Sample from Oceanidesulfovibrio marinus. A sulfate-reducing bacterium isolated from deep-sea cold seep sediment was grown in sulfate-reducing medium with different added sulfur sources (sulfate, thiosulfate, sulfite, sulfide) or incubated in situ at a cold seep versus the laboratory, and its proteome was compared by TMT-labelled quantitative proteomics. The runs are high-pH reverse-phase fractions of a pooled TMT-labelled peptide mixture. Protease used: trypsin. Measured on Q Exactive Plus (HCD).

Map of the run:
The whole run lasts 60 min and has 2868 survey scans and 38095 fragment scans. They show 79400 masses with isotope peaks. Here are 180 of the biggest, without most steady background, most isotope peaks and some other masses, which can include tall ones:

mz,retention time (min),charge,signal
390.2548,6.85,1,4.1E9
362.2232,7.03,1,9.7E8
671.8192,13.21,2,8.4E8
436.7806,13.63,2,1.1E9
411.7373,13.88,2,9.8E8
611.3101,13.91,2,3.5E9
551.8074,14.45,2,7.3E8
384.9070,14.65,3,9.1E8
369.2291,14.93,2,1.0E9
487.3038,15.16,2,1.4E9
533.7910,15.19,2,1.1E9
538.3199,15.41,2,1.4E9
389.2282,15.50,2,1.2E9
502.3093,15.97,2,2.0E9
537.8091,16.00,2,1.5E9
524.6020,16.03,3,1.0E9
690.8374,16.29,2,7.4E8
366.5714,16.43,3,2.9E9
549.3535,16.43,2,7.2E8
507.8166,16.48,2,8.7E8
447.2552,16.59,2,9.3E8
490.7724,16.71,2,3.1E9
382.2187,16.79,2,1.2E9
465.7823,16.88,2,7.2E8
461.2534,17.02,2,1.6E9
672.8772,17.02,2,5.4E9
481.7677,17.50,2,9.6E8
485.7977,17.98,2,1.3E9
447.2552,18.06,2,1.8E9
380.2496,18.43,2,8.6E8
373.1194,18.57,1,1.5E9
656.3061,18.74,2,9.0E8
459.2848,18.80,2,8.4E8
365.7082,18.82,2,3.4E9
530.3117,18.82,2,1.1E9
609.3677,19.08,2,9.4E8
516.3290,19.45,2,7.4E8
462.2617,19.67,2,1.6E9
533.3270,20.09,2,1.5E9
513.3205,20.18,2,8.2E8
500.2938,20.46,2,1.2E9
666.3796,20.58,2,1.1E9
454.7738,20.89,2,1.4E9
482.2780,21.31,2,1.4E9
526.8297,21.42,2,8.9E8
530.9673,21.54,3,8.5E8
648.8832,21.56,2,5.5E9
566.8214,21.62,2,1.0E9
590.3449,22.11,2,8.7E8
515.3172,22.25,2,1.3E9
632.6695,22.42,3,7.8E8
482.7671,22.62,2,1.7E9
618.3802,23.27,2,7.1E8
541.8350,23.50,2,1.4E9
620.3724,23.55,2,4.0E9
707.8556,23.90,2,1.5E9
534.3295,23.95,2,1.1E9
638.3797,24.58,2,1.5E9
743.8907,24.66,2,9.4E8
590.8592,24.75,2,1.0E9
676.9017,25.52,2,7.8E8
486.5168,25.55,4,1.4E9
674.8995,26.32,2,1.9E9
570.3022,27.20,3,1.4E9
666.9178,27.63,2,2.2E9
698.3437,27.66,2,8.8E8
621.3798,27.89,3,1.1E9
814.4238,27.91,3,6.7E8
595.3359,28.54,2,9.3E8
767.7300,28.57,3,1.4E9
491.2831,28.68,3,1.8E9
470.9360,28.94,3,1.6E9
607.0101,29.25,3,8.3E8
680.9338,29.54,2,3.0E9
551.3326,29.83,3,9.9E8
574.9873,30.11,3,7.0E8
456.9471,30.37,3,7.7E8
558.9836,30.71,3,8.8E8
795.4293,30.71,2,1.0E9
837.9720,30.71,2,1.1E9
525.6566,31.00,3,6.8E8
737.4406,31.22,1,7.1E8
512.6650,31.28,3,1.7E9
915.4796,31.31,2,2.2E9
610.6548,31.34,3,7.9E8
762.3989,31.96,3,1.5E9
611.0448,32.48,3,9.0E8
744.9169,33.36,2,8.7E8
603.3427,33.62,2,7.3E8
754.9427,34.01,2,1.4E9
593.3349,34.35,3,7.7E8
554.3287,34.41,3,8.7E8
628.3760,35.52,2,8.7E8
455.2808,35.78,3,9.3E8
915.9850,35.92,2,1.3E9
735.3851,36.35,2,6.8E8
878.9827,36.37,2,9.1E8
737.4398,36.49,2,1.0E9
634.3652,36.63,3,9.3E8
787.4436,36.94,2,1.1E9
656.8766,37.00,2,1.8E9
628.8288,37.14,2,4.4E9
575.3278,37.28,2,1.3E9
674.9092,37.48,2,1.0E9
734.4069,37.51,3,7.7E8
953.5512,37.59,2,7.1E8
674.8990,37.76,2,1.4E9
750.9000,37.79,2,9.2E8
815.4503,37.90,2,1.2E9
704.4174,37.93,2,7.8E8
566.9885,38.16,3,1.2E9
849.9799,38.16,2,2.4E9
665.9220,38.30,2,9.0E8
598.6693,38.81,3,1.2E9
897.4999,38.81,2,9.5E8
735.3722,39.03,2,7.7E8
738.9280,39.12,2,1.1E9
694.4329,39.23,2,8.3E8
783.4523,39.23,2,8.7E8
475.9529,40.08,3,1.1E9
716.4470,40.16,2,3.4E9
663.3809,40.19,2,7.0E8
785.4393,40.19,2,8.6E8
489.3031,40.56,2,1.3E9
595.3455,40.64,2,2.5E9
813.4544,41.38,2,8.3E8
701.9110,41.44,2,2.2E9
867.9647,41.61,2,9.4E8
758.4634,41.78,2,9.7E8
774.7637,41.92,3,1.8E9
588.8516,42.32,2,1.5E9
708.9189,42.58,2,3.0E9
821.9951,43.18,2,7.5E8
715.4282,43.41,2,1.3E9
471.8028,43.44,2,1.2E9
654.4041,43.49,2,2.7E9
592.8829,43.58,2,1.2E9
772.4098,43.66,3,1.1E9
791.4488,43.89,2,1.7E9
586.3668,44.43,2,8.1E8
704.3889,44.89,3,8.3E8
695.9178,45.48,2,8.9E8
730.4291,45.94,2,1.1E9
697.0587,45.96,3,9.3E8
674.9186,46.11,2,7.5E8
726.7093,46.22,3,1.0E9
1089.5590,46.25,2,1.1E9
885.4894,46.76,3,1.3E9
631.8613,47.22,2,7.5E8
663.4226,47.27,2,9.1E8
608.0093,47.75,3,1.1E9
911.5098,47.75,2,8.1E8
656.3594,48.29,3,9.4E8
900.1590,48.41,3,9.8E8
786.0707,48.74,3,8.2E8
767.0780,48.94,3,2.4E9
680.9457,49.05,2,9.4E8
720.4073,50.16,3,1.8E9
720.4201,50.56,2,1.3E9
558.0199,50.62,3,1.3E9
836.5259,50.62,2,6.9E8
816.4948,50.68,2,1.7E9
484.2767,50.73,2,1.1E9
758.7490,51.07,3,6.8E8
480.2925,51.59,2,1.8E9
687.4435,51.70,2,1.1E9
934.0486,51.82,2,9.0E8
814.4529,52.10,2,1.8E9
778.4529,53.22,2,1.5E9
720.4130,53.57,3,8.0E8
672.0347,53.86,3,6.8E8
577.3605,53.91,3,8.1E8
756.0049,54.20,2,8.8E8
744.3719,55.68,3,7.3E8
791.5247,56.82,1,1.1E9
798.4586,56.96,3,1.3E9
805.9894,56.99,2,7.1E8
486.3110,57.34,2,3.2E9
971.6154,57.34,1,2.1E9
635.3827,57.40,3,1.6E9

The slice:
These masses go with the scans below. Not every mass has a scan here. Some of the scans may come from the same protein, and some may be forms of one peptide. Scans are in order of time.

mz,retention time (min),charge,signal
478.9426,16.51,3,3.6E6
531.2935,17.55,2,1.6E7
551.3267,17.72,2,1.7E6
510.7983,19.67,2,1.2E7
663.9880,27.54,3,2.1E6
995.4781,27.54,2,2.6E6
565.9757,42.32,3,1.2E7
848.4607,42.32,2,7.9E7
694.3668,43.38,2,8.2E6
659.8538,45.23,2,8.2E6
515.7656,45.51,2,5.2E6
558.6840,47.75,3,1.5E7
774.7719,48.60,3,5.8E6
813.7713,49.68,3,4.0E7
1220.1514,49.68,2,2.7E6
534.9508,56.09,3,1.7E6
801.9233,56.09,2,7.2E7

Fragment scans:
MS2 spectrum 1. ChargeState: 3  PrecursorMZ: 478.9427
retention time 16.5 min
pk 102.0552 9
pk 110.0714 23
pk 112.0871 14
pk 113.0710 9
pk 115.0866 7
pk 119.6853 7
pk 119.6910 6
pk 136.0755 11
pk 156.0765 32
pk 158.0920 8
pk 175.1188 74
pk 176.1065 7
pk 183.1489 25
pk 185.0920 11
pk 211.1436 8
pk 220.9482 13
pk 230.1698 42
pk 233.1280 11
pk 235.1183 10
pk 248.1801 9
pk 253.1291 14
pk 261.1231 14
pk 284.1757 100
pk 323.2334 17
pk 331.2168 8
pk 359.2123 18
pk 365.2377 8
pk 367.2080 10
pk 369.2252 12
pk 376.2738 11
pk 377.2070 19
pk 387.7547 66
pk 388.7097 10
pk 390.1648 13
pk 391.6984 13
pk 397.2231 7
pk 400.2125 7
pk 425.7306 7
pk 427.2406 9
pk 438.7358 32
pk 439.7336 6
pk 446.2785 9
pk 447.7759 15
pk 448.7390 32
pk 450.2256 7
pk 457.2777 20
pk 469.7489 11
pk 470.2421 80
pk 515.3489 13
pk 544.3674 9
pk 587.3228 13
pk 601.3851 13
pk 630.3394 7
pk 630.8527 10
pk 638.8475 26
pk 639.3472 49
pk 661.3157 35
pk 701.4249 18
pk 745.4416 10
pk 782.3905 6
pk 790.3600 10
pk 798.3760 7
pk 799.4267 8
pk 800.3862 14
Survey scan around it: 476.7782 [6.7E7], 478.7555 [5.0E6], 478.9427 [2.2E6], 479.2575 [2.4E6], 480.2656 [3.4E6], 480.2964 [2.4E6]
Ions assigned:
- 175.1188: y(1) +R
- 323.2334: y(3)(2+) +IK(+229.16)
- 387.7547: y(4)(2+) +E
- 661.3157: b(4)
- 790.3600: b(5) +E
- 630.8527: b(7)(2+) +IK(+229.16)
- 158.0920: y(1)-NH3
- 515.3489: y(2)-NH3
- 102.0552: immonium E
- 112.0871: immonium R-NH3
- 230.1698: intact tag
Best hit: (+229.16)-AMNDEIK(+229.16)R
Probability correct: 90%
Protein: Outer membrane protein assembly factor BamA (bamA, A0A6P1ZCM2)

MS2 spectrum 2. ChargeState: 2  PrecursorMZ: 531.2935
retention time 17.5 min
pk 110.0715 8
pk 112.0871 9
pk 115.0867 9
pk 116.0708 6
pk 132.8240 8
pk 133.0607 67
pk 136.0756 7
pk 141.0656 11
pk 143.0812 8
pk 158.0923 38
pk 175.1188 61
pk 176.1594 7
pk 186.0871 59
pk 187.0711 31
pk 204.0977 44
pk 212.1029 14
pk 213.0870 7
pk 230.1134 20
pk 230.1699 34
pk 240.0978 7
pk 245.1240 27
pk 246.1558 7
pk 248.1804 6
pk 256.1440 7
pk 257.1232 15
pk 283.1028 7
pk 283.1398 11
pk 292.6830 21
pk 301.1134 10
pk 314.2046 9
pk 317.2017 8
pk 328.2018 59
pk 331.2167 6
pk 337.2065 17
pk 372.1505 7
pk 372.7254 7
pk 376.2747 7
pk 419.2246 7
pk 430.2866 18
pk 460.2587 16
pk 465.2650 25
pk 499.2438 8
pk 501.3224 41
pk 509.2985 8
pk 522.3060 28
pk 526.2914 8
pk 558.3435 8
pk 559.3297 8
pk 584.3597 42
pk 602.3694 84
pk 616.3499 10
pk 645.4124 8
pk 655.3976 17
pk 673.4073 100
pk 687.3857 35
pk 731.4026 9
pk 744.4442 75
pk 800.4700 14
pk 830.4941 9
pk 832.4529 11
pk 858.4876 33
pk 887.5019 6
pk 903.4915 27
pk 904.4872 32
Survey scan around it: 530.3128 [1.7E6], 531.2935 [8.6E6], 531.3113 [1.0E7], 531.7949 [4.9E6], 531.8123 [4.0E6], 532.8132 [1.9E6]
Ions assigned:
- 133.0607: y(1) +N
- 204.0977: y(2) +A
- 317.2017: b(1) +(+229.16)-S
- 430.2866: b(2) +L
- 501.3224: b(3) +A
- 602.3694: b(4) +T
- 673.4073: b(5) +A
- 744.4442: b(6) +A
- 858.4876: b(7) +N
- 186.0871: y(2)-H2O
- 187.0711: y(2)-NH3
- 301.1134: y(3)-NH3
- 372.1505: y(4)-NH3
- 584.3597: b(4)-H2O
- 655.3976: b(5)-H2O
- 645.4124: a(5)
- 830.4941: a(7)
- 115.0867: AA-CO internal
- 143.0812: AA internal
- 257.1232: AAN internal
- 230.1699: intact tag
Best hit: (+229.16)-SLATAANAN
Probability correct: 99%
Protein: Outer membrane protein assembly factor BamA (bamA, A0A6P1ZCM2)

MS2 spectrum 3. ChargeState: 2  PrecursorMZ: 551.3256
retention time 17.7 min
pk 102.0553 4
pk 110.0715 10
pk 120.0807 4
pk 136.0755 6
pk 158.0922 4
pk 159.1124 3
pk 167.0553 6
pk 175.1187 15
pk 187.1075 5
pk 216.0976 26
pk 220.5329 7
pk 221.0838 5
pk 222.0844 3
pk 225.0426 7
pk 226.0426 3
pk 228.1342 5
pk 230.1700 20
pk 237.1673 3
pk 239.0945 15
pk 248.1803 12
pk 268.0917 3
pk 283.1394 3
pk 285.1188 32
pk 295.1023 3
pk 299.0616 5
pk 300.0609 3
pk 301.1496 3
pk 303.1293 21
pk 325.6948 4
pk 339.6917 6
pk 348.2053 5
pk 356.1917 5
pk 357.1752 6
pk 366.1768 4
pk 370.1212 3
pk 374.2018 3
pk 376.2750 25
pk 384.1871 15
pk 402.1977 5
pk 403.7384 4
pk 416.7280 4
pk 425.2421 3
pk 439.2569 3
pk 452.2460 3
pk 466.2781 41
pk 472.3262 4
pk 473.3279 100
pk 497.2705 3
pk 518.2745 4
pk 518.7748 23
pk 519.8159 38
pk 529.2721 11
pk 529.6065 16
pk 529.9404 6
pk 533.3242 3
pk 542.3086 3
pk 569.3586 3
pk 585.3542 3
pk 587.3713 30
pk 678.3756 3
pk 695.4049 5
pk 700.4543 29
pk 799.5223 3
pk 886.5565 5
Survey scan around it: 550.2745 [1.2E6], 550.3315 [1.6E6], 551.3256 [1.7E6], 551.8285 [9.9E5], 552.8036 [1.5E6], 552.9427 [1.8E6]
Ions assigned:
- 376.2750: y(1) +K(+229.16)
- 473.3279: y(2) +P
- 587.3713: y(3) +N
- 700.4543: y(4) +L
- 799.5223: y(5) +V
- 886.5565: y(6) +S
- 216.0976: b(2) +TN
- 303.1293: b(3) +S
- 402.1977: b(4) +V
- 569.3586: y(3)-H2O
- 285.1188: b(3)-H2O
- 384.1871: b(4)-H2O
- 497.2705: b(5)-H2O
- 374.2018: a(4)
- 159.1124: SV-CO internal
- 187.1075: SV internal
- 228.1342: LN internal
- 283.1394: NSV-H2O internal
- 301.1496: NSV internal
- 230.1700: intact tag
Best hit: TNSVLNPK(+229.16)
Probability correct: 99%
Protein: Outer membrane protein assembly factor BamA (bamA, A0A6P1ZCM2)

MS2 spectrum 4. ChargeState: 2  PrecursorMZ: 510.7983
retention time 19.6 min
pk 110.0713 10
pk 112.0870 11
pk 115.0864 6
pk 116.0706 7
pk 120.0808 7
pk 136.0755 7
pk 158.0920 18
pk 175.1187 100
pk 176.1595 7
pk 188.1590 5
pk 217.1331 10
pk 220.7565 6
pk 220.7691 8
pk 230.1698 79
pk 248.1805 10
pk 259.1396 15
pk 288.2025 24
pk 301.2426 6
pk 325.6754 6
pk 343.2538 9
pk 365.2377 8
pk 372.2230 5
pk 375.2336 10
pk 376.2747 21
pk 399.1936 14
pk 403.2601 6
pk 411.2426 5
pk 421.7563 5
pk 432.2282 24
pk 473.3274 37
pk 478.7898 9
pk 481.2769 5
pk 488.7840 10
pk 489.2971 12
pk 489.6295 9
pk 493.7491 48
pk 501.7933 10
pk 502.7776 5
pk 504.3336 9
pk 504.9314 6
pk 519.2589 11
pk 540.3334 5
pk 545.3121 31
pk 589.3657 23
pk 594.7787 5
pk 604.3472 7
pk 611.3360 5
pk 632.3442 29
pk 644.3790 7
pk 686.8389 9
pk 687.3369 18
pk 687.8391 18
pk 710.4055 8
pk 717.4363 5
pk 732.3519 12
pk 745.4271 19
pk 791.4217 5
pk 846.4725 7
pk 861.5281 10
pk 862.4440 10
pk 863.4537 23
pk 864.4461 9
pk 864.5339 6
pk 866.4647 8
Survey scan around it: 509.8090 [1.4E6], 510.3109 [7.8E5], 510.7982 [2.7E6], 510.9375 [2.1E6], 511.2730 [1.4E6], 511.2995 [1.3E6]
Ions assigned:
- 175.1187: y(1) +R
- 589.3657: y(5)
- 432.2282: b(2) +(+229.16)-SD
- 519.2589: b(3) +S
- 632.3442: b(4) +I
- 745.4271: b(5) +L
- 846.4725: b(6) +T
- 158.0920: y(1)-NH3
- 259.1396: y(2)-NH3
- 372.2230: y(3)-NH3
- 604.3472: a(4)
- 717.4363: a(5)
- 501.7933: parent-H2O(2+)
- 112.0870: immonium R-NH3
- 230.1698: intact tag
Best hit: (+229.16)-SDSILTR
Probability correct: 98%
Protein: Transcriptional regulator, IclR family protein (E8L03_12635, A0ABX6NHM0)

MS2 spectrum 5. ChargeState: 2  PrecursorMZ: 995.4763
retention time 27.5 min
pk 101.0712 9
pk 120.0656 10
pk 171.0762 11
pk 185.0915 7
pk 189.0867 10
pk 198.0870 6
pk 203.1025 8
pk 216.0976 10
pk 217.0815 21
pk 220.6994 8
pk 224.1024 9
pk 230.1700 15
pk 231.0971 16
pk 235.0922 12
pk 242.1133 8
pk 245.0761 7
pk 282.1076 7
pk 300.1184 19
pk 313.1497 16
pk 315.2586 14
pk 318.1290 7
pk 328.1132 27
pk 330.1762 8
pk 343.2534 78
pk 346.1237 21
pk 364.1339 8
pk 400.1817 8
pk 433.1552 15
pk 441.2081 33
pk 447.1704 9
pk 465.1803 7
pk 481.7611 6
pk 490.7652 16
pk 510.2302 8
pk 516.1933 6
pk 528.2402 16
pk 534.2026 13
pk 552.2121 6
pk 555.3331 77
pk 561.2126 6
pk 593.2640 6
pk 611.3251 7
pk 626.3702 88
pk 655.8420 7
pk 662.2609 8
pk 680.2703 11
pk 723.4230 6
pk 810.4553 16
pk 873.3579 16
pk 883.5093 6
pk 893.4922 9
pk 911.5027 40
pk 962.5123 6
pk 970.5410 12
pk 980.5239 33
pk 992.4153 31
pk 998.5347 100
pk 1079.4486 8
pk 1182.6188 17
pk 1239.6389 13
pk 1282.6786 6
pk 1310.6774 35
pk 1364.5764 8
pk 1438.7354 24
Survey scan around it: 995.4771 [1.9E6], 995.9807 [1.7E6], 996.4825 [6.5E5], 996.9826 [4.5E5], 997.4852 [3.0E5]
Ions assigned:
- 120.0656: y(1) +T
- 235.0922: y(2) +D
- 364.1339: y(3) +E
- 465.1803: y(4) +T
- 552.2121: y(5) +S
- 680.2703: y(6) +Q
- 992.4153: y(10)
- 1079.4486: y(11) +S
- 1364.5764: y(14) +PST
- 343.2534: b(1) +(+229.16)-L
- 555.3331: b(3) +PD
- 626.3702: b(4) +A
- 723.4230: b(5) +P
- 810.4553: b(6) +S
- 911.5027: b(7) +T
- 998.5347: b(8) +S
- 1182.6188: b(10) +PS
- 1239.6389: b(11) +G
- 1310.6774: b(12) +A
- 1438.7354: b(13) +Q
- 217.0815: y(2)-H2O
- 346.1237: y(3)-H2O
- 447.1704: y(4)-H2O
- 534.2026: y(5)-H2O
- 662.2609: y(6)-H2O
- 893.4922: b(7)-H2O
- 980.5239: b(8)-H2O
- 315.2586: a(1)
- 883.5093: a(7)
- 970.5410: a(8)
- 1282.6786: a(12)
- 171.0762: ST-H2O internal
- 185.0915: PS internal
- 189.0867: ST internal
- 198.0870: QS-H2O internal
- 203.1025: TE-CO internal
- 216.0976: QS internal
- 224.1024: PSG-H2O internal
- 231.0971: TE internal
- 242.1133: PSG internal
- 245.0761: ED internal
- 300.1184: STE-H2O internal
- 313.1497: PSGA internal
- 318.1290: STE internal
- 433.1552: STED internal
- 441.2081: PSGAQ internal
- 528.2402: PSGAQS internal
- 101.0712: immonium Q
- 230.1700: intact tag
Best hit: (+229.16)-LPDAPSTSPSGAQSTEDT
Probability correct: 99%
Protein: Metal ABC transporter permease (E8L03_20285, A0ABX6NLF1)

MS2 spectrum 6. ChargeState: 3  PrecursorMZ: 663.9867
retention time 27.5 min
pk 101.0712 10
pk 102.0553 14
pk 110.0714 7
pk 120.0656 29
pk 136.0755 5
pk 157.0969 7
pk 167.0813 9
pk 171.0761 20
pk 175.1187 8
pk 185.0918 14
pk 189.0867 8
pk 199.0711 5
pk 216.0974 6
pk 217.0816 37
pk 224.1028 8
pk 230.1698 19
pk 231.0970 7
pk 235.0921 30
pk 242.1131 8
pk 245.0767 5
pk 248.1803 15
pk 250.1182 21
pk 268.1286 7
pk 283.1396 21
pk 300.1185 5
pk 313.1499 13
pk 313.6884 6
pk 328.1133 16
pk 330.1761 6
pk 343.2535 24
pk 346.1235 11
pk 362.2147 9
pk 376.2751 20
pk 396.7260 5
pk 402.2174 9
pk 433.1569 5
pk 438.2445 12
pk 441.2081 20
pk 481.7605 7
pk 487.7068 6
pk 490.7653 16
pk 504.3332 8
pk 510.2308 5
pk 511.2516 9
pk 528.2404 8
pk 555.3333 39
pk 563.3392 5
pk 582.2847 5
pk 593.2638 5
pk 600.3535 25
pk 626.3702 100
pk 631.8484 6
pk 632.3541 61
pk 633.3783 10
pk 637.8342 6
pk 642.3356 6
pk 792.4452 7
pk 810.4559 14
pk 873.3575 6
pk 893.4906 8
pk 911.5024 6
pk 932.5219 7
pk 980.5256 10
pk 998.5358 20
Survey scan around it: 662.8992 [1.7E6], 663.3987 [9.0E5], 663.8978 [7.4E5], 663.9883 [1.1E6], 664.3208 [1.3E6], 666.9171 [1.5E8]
The same neutral mass as scan 5, in a different charge state and at about the same time. Recurring here: that scan's b(1), b(3), b(4), b(6), b(7), b(8), y(1) and y(2).
Ions assigned:
- 120.0656: y(1) +T
- 235.0921: y(2) +D
- 343.2535: b(1) +(+229.16)-L
- 555.3333: b(3) +PD
- 626.3702: b(4) +A
- 810.4559: b(6) +PS
- 911.5024: b(7) +T
- 998.5358: b(8) +S
- 102.0553: y(1)-H2O
- 217.0816: y(2)-H2O
- 346.1235: y(3)-H2O
- 792.4452: b(6)-H2O
- 893.4906: b(7)-H2O
- 980.5256: b(8)-H2O
- 216.0974: SGA internal
- 224.1028: PSG-H2O internal
- 242.1131: PSG internal
- 313.1499: PSGA internal
- 433.1569: STED internal
- 441.2081: PSGAQ internal
- 528.2404: PSGAQS internal
- 101.0712: immonium Q
- 230.1698: intact tag
Best hit: (+229.16)-LPDAPSTSPSGAQSTEDT
Probability correct: 90%
Protein: Metal ABC transporter permease (E8L03_20285, A0ABX6NLF1)

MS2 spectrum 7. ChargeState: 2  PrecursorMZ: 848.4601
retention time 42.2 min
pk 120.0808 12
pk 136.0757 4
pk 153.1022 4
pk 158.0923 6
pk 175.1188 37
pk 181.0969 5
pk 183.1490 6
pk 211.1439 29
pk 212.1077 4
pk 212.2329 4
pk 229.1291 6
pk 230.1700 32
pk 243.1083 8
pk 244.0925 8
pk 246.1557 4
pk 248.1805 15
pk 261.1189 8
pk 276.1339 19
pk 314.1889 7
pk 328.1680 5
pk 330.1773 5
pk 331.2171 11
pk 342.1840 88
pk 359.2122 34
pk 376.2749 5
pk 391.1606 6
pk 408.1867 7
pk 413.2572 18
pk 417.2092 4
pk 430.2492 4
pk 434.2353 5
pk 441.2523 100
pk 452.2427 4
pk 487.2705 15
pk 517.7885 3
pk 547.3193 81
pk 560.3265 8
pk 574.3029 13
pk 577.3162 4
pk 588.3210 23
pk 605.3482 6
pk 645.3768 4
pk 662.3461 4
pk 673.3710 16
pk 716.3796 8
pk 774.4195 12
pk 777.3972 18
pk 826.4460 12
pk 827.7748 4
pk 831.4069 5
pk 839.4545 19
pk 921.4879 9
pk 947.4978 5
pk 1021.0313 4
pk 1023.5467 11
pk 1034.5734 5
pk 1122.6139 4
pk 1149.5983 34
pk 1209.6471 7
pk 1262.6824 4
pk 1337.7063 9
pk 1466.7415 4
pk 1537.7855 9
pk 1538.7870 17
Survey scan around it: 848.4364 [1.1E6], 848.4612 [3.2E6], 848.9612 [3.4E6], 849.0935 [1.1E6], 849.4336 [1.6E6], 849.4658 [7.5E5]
Ions assigned:
- 175.1188: y(1) +R
- 246.1557: y(2) +A
- 434.2353: y(4) +ST
- 547.3193: y(5) +L
- 662.3461: y(6) +D
- 1023.5467: y(9) +TFL
- 1122.6139: y(10) +V
- 1209.6471: y(11) +S
- 1337.7063: y(12) +Q
- 359.2122: b(1) +(+229.16)-E
- 487.2705: b(2) +Q
- 574.3029: b(3) +S
- 673.3710: b(4) +V
- 774.4195: b(5) +T
- 921.4879: b(6) +F
- 1034.5734: b(7) +L
- 1149.5983: b(8) +D
- 1262.6824: b(9) +L
- 158.0923: y(1)-NH3
- 229.1291: y(2)-NH3
- 330.1773: y(3)-NH3
- 417.2092: y(4)-NH3
- 331.2171: a(1)
- 645.3768: a(4)
- 839.4545: parent-H2O(2+)
- 120.0808: immonium F
- 230.1700: intact tag
Best hit: (+229.16)-EQSVTFLDLSTAR
Probability correct: 99%
Protein: Outer membrane protein assembly factor BamA (bamA, A0A6P1ZCM2)

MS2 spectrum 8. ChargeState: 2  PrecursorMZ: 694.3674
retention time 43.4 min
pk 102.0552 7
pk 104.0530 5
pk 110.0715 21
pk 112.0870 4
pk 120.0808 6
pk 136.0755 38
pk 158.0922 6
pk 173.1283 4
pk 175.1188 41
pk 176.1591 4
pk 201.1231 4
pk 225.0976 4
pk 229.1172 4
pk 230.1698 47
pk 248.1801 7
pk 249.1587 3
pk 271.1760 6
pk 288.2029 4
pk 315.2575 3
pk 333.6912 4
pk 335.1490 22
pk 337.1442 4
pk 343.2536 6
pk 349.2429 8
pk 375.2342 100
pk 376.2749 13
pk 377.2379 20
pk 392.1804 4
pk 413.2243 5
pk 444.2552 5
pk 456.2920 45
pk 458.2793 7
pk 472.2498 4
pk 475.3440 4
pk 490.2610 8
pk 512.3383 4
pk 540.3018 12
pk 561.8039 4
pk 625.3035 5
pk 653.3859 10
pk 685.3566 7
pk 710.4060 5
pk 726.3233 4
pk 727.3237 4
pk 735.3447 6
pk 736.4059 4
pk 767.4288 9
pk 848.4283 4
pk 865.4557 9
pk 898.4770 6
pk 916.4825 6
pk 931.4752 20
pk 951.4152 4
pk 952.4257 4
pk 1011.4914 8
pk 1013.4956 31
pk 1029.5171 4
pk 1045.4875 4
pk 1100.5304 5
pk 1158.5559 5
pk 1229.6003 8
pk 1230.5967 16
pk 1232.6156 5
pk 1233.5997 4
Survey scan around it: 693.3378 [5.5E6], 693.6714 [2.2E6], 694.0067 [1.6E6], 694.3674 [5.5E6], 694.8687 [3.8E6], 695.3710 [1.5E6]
Ions assigned:
- 175.1188: y(1) +R
- 288.2029: y(2) +I
- 375.2342: y(3) +S
- 490.2610: y(4) +N(+0.98)
- 735.3447: y(7) +GGM
- 848.4283: y(8) +L
- 1011.4914: y(9) +Y
- 377.2379: b(1) +(+229.16)-F
- 540.3018: b(2) +Y
- 653.3859: b(3) +L
- 710.4060: b(4) +G
- 767.4288: b(5) +G
- 898.4770: b(6) +M
- 1013.4956: b(7) +N(+0.98)
- 1100.5304: b(8) +S
- 158.0922: y(1)-NH3
- 271.1760: y(2)-NH3
- 472.2498: y(4)-H2O
- 349.2429: a(1)
- 685.3566: parent-H2O(2+)
- 173.1283: SI-CO internal
- 201.1231: SI internal
- 104.0530: immonium M
- 112.0870: immonium R-NH3
- 120.0808: immonium F
- 136.0755: immonium Y
- 230.1698: intact tag
Best hit: (+229.16)-FYLGGMN(+0.98)SIR
Probability correct: 99%
Protein: Outer membrane protein assembly factor BamA (bamA, A0A6P1ZCM2)

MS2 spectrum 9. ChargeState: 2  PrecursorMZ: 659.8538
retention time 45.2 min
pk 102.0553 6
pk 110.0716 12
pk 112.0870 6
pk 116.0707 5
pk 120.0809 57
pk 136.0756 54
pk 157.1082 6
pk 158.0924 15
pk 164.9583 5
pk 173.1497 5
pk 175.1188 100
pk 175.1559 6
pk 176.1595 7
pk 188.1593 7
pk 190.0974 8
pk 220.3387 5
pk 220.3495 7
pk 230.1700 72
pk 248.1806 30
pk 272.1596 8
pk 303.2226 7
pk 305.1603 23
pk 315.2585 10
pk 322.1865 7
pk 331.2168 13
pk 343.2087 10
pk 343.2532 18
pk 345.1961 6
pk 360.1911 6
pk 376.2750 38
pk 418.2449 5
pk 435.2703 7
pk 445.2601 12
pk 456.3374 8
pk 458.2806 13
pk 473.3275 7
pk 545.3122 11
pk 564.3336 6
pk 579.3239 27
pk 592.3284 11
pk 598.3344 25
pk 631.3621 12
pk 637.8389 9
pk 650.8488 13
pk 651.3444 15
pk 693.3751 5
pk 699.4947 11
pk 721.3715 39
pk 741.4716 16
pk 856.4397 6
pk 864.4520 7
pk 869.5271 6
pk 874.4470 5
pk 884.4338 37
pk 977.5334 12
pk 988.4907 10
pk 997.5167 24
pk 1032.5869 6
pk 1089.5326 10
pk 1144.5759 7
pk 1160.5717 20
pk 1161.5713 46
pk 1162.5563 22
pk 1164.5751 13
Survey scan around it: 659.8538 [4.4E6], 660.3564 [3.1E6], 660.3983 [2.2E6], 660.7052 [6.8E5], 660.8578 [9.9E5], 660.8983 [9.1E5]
Ions assigned:
- 175.1188: y(1) +R
- 322.1865: y(2) +F
- 435.2703: y(3) +L
- 598.3344: y(4) +Y
- 874.4470: y(6) +FE
- 988.4907: y(7) +N
- 331.2168: b(1) +(+229.16)-T
- 445.2601: b(2) +N
- 592.3284: b(3) +F
- 721.3715: b(4) +E
- 884.4338: b(5) +Y
- 997.5167: b(6) +L
- 1144.5759: b(7) +F
- 157.1082: y(1)-H2O
- 158.0924: y(1)-NH3
- 305.1603: y(2)-NH3
- 418.2449: y(3)-NH3
- 856.4397: y(6)-H2O
- 303.2226: a(1)
- 564.3336: a(3)
- 693.3751: a(4)
- 650.8488: parent-H2O(2+)
- 651.3444: parent-NH3(2+)
- 102.0553: immonium E
- 112.0870: immonium R-NH3
- 120.0809: immonium F
- 136.0756: immonium Y
- 230.1700: intact tag
Best hit: (+229.16)-TNFEYLFR
Probability correct: 99%
Protein: Outer membrane protein assembly factor BamA (bamA, A0A6P1ZCM2)

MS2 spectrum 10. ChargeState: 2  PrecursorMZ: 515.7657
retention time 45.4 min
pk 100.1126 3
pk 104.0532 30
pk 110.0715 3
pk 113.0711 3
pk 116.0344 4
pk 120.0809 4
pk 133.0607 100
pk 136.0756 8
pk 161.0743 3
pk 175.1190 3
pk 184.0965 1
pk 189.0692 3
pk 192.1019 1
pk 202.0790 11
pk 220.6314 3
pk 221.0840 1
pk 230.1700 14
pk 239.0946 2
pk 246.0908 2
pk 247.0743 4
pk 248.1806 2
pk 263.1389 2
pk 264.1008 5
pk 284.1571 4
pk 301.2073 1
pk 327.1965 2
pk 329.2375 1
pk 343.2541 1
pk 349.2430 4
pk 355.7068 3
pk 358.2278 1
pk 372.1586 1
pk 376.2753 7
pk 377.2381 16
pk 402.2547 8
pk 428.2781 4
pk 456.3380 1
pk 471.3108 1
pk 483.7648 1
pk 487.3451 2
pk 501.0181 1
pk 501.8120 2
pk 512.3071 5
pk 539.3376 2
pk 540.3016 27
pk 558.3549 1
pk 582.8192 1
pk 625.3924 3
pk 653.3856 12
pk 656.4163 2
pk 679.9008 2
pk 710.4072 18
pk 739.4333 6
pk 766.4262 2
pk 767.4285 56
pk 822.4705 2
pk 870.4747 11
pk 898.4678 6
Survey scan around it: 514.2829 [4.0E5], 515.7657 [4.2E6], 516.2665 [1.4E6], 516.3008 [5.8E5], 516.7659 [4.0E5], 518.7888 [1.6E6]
Against scan 8, the neutral mass is about 357.20 Da lighter. Shared peaks include that scan's b(1), b(2), b(3), b(4), b(5) and b(6). Moved by the same mass: that scan's y(4) to 133.0607 (y(1) here).
Ions assigned:
- 133.0607: y(1) +N
- 264.1008: y(2) +M
- 377.2381: b(1) +(+229.16)-F
- 540.3016: b(2) +Y
- 653.3856: b(3) +L
- 710.4072: b(4) +G
- 767.4285: b(5) +G
- 898.4678: b(6) +M
- 116.0344: y(1)-NH3
- 246.0908: y(2)-H2O
- 247.0743: y(2)-NH3
- 349.2430: a(1)
- 512.3071: a(2)
- 625.3924: a(3)
- 739.4333: a(5)
- 870.4747: a(6)
- 161.0743: GM-CO internal
- 189.0692: GM internal
- 104.0532: immonium M
- 120.0809: immonium F
- 136.0756: immonium Y
- 230.1700: intact tag
Best hit: (+229.16)-FYLGGMN
Probability correct: 98%
Protein: Outer membrane protein assembly factor BamA (bamA, A0A6P1ZCM2)

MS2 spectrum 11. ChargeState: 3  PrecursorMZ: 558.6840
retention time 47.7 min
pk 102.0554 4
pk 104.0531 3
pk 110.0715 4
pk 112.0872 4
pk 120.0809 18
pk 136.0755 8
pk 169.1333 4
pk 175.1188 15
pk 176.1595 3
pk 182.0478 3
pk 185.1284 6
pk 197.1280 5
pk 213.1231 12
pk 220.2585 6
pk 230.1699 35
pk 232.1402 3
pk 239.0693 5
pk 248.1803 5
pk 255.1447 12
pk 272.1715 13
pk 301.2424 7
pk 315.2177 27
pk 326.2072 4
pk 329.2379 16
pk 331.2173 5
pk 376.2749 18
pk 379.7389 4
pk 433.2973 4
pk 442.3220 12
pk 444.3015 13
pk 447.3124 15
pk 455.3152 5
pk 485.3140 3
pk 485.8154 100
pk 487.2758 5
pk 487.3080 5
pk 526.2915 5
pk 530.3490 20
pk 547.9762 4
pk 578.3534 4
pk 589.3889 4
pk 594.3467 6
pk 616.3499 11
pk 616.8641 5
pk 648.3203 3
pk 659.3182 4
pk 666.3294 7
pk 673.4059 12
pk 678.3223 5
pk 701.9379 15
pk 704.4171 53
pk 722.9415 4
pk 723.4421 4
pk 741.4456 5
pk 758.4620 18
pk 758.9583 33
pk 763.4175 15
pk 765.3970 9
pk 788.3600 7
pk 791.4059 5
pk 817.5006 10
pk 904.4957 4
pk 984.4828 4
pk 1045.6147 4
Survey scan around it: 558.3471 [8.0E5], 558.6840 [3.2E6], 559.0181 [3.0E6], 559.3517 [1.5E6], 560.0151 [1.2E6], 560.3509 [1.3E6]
Ions assigned:
- 175.1188: y(1) +R
- 272.1715: y(2) +P
- 315.2177: y(3)(2+) +K(+229.16)
- 379.7389: y(4)(2+) +E
- 485.8154: y(6)(2+) +LV
- 616.8641: y(8)(2+) +FD
- 673.4059: y(9)(2+) +I
- 329.2379: b(1) +(+229.16)-V
- 442.3220: b(2) +I
- 589.3889: b(3) +F
- 704.4171: b(4) +D
- 817.5006: b(5) +L
- 1045.6147: b(7) +VE
- 701.9379: b(8)(2+) +K(+229.16)
- 255.1447: y(2)-NH3
- 741.4456: y(4)-NH3
- 301.2424: a(1)
- 455.3152: K(+229.16)P internal
- 487.3080: EK(+229.16) internal
- 102.0554: immonium E
- 112.0872: immonium R-NH3
- 120.0809: immonium F
- 230.1699: intact tag
Best hit: (+229.16)-VIFDLVEK(+229.16)PR
Probability correct: 99%
Protein: Outer membrane protein assembly factor BamA (bamA, A0A6P1ZCM2)

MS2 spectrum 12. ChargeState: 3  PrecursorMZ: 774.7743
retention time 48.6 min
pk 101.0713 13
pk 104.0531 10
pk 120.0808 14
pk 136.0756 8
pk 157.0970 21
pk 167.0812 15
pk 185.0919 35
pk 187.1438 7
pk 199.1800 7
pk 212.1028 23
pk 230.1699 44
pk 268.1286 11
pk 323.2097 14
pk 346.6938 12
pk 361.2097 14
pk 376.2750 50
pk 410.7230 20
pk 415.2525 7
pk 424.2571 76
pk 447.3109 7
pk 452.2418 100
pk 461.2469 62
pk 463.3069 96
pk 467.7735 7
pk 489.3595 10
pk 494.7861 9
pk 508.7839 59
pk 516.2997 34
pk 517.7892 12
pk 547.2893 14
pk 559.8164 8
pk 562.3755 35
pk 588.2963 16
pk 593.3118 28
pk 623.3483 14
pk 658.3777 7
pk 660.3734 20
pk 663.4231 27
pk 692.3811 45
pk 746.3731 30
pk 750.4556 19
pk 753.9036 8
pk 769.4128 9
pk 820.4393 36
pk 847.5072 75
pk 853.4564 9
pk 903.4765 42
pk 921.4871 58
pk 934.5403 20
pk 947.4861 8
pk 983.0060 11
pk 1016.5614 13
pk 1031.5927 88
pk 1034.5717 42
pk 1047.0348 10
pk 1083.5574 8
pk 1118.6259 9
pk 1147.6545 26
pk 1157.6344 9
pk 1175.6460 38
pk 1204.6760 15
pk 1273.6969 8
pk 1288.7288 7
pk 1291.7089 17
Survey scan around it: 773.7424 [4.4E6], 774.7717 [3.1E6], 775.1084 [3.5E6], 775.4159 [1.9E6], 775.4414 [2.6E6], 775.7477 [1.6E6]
Ions assigned:
- 376.2750: y(1) +K(+229.16)
- 463.3069: y(2) +S
- 562.3755: y(3) +V
- 663.4231: y(4) +T
- 750.4556: y(5) +S
- 847.5072: y(6) +P
- 424.2571: y(6)(2+)
- 934.5403: y(7) +S
- 467.7735: y(7)(2+)
- 1031.5927: y(8) +P
- 516.2997: y(8)(2+)
- 1118.6259: y(9) +S
- 559.8164: y(9)(2+)
- 1175.6460: y(10) +G
- 1288.7288: y(11) +L
- 593.3118: b(3) +(+229.16)-FSE
- 692.3811: b(4) +V
- 820.4393: b(5) +Q
- 921.4871: b(6) +T
- 1034.5717: b(7) +L
- 1147.6545: b(8) +L
- 1204.6760: b(9) +G
- 1291.7089: b(10) +S
- 323.2097: y(4)-H2O(2+)
- 415.2525: y(6)-H2O(2+)
- 1157.6344: y(10)-H2O
- 903.4765: b(6)-H2O
- 1016.5614: b(7)-H2O
- 1273.6969: b(10)-H2O
- 157.0970: SP-CO internal
- 167.0812: SP-H2O internal
- 185.0919: SP internal
- 101.0713: immonium Q
- 120.0808: immonium F
- 230.1699: intact tag
Best hit: (+229.16)-FSEVQTLLGSPSPSTVSK(+229.16)
Probability correct: 99%
Protein: Transcriptional regulator, IclR family protein (E8L03_12635, A0ABX6NHM0)

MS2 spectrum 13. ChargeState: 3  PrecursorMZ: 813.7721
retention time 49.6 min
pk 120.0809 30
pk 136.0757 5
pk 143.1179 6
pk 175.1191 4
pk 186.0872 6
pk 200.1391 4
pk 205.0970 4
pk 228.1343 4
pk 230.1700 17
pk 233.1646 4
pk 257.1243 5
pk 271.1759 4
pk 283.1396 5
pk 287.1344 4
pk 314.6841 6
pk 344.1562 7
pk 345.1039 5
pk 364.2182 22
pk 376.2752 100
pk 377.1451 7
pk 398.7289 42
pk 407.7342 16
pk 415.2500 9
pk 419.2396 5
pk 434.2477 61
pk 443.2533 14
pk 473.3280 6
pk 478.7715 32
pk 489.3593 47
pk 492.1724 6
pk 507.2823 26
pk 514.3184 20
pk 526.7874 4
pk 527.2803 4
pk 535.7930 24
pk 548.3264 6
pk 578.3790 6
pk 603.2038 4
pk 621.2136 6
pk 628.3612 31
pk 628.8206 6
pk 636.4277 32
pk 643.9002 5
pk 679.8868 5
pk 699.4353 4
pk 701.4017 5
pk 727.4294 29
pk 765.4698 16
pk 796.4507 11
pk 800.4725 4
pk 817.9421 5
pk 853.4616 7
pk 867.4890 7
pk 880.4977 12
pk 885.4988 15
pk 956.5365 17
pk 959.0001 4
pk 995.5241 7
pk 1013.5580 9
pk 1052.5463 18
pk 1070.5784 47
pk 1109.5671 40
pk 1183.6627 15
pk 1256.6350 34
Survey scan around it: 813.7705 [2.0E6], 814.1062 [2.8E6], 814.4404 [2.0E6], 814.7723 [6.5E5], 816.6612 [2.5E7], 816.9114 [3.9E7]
Ions assigned:
- 376.2752: y(1) +K(+229.16)
- 489.3593: y(2) +I
- 636.4277: y(3) +F
- 765.4698: y(4) +E
- 880.4977: y(5) +D
- 995.5241: y(6) +D
- 1052.5463: y(7) +G
- 1109.5671: y(8) +G
- 1256.6350: y(9) +F
- 628.8206: y(9)(2+)
- 415.2500: b(2) +(+229.16)-NA
- 514.3184: b(3) +V
- 628.3612: b(4) +N
- 727.4294: b(5) +V
- 885.4988: b(7) +SA
- 956.5365: b(8) +A
- 1013.5580: b(9) +G
- 1070.5784: b(10) +G
- 1183.6627: b(11) +I
- 796.4507: b(6)-H2O
- 867.4890: b(7)-H2O
- 699.4353: a(5)
- 186.0872: AGG internal
- 205.0970: FG internal
- 228.1343: GGI internal
- 257.1243: AAGG internal
- 287.1344: SAAG internal
- 345.1039: GGDD internal
- 377.1451: FGGD internal
- 120.0809: immonium F
- 230.1700: intact tag
Best hit: (+229.16)-NAVNVSAAGGIFGGDDEFIK(+229.16)
Probability correct: 99%
Protein: Outer membrane protein assembly factor BamA (bamA, A0A6P1ZCM2)

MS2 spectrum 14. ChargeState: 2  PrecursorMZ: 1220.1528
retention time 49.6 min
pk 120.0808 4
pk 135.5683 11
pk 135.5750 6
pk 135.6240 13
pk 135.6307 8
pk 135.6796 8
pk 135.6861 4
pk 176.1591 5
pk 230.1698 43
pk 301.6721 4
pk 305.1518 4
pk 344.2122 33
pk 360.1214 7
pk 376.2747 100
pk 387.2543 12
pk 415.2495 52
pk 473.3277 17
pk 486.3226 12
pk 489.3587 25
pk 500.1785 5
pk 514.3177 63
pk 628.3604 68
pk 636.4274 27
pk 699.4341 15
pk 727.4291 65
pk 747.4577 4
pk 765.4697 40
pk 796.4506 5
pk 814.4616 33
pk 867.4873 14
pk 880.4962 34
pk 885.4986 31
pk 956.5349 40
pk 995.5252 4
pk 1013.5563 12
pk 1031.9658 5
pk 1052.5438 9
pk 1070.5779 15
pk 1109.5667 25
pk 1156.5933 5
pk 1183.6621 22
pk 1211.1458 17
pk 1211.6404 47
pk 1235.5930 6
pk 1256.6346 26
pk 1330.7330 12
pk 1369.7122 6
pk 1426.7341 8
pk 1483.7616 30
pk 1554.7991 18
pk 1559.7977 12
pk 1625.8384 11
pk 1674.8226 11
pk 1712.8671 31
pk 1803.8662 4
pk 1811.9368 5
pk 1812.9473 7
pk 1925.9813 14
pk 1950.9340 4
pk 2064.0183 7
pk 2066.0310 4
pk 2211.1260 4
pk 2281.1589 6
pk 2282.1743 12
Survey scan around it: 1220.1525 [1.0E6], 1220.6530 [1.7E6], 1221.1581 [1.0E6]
Same neutral mass as scan 13, in a different charge state and at about the same time. The peaks in common include that scan's y(2), y(3), y(4), y(5), y(6), y(7), y(8) and y(9).
Ions assigned:
- 376.2747: y(1) +K(+229.16)
- 489.3587: y(2) +I
- 636.4274: y(3) +F
- 765.4697: y(4) +E
- 880.4962: y(5) +D
- 995.5252: y(6) +D
- 1052.5438: y(7) +G
- 1109.5667: y(8) +G
- 1256.6346: y(9) +F
- 1369.7122: y(10) +I
- 1426.7341: y(11) +G
- 1483.7616: y(12) +G
- 1554.7991: y(13) +A
- 1625.8384: y(14) +A
- 1712.8671: y(15) +S
- 1811.9368: y(16) +V
- 1925.9813: y(17) +N
- 344.2122: b(1) +(+229.16)-N
- 415.2495: b(2) +A
- 514.3177: b(3) +V
- 628.3604: b(4) +N
- 727.4291: b(5) +V
- 814.4616: b(6) +S
- 885.4986: b(7) +A
- 956.5349: b(8) +A
- 1013.5563: b(9) +G
- 1070.5779: b(10) +G
- 1183.6621: b(11) +I
- 1330.7330: b(12) +F
- 1559.7977: b(15) +GGD
- 1674.8226: b(16) +D
- 1803.8662: b(17) +E
- 1950.9340: b(18) +F
- 2064.0183: b(19) +I
- 747.4577: y(4)-H2O
- 796.4506: b(6)-H2O
- 867.4873: b(7)-H2O
- 387.2543: a(2)
- 486.3226: a(3)
- 699.4341: a(5)
- 1211.1458: parent-H2O(2+)
- 1211.6404: parent-NH3(2+)
- 120.0808: immonium F
- 230.1698: intact tag
- 1812.9473: y(16)+i
Best hit: (+229.16)-NAVNVSAAGGIFGGDDEFIK(+229.16)
Probability correct: 99%
Protein: Outer membrane protein assembly factor BamA (bamA, A0A6P1ZCM2)

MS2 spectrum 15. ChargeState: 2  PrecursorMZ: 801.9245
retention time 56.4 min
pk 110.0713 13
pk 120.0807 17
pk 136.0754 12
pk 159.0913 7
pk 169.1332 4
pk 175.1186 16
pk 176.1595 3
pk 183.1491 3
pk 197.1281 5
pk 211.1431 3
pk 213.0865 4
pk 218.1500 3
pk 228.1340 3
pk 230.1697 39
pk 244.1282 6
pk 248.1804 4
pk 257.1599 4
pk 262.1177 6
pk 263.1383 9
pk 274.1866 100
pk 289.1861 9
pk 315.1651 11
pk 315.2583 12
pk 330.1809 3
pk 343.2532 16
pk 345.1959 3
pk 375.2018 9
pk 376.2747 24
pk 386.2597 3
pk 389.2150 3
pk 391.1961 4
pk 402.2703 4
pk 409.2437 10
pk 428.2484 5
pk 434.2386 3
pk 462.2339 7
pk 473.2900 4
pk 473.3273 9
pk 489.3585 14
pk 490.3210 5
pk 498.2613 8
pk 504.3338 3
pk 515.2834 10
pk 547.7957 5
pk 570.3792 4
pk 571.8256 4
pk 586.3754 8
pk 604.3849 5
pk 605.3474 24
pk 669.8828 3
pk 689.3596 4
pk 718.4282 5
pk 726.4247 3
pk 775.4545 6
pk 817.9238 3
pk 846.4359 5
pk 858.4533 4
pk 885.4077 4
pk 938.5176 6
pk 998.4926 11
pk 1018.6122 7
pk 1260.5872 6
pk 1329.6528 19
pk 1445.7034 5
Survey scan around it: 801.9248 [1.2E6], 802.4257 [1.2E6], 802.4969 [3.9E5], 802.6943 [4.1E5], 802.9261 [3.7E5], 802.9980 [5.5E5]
Ions assigned:
- 175.1186: y(1) +R
- 274.1866: y(2) +V
- 389.2150: y(3) +D
- 885.4077: y(7)
- 998.4926: y(8) +L
- 1260.5872: y(10) +FD
- 343.2532: b(1) +(+229.16)-I
- 490.3210: b(2) +F
- 605.3474: b(3) +D
- 718.4282: b(4) +L
- 775.4545: b(5) +G
- 938.5176: b(6) +Y
- 1329.6528: b(9) +FED
- 257.1599: y(2)-NH3
- 315.2583: a(1)
- 120.0807: immonium F
- 136.0754: immonium Y
- 230.1697: intact tag
Best hit: (+229.16)-IFDLGYFEDVR
Probability correct: 99%
Protein: Outer membrane protein assembly factor BamA (bamA, A0A6P1ZCM2)

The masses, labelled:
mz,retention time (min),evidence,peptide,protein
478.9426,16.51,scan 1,(+229.16)-AMNDEIK(+229.16)R,bamA
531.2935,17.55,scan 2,(+229.16)-SLATAANAN,bamA
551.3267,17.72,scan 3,TNSVLNPK(+229.16),bamA
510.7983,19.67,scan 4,(+229.16)-SDSILTR,"Transcriptional regulator, IclR family protein (A0ABX6NHM0)"
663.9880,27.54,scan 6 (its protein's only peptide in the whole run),(+229.16)-LPDAPSTSPSGAQSTEDT,Metal ABC transporter permease (A0ABX6NLF1) (rests on one peptide)
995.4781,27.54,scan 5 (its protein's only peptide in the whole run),(+229.16)-LPDAPSTSPSGAQSTEDT,Metal ABC transporter permease (A0ABX6NLF1) (rests on one peptide)
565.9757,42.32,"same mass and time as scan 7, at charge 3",(+229.16)-EQSVTFLDLSTAR,bamA
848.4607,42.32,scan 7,(+229.16)-EQSVTFLDLSTAR,bamA
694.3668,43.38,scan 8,(+229.16)-FYLGGMN(+0.98)SIR,bamA
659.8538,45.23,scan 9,(+229.16)-TNFEYLFR,bamA
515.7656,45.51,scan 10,(+229.16)-FYLGGMN,bamA
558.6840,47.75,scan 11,(+229.16)-VIFDLVEK(+229.16)PR,bamA
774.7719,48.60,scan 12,(+229.16)-FSEVQTLLGSPSPSTVSK(+229.16),"Transcriptional regulator, IclR family protein (A0ABX6NHM0)"
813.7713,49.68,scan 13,(+229.16)-NAVNVSAAGGIFGGDDEFIK(+229.16),bamA
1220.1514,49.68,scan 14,(+229.16)-NAVNVSAAGGIFGGDDEFIK(+229.16),bamA
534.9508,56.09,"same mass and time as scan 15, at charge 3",(+229.16)-IFDLGYFEDVR,bamA
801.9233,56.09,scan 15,(+229.16)-IFDLGYFEDVR,bamA

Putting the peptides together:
- Scans 1, 2, 3, 7, 8, 9, 10, 11, 13, 14 and 15: 10 peptides of Outer membrane protein assembly factor BamA (bamA, A0A6P1ZCM2). These scans cover residues 81-102, 197-215, 227-236, 261-268, 715-734, 777-786 and 811-818 of its 892 residues.
- Scans 4 and 12: 2 peptides of Transcriptional regulator, IclR family protein (E8L03_12635, A0ABX6NHM0). These scans cover residues 2-8 and 25-42 of its 245 residues.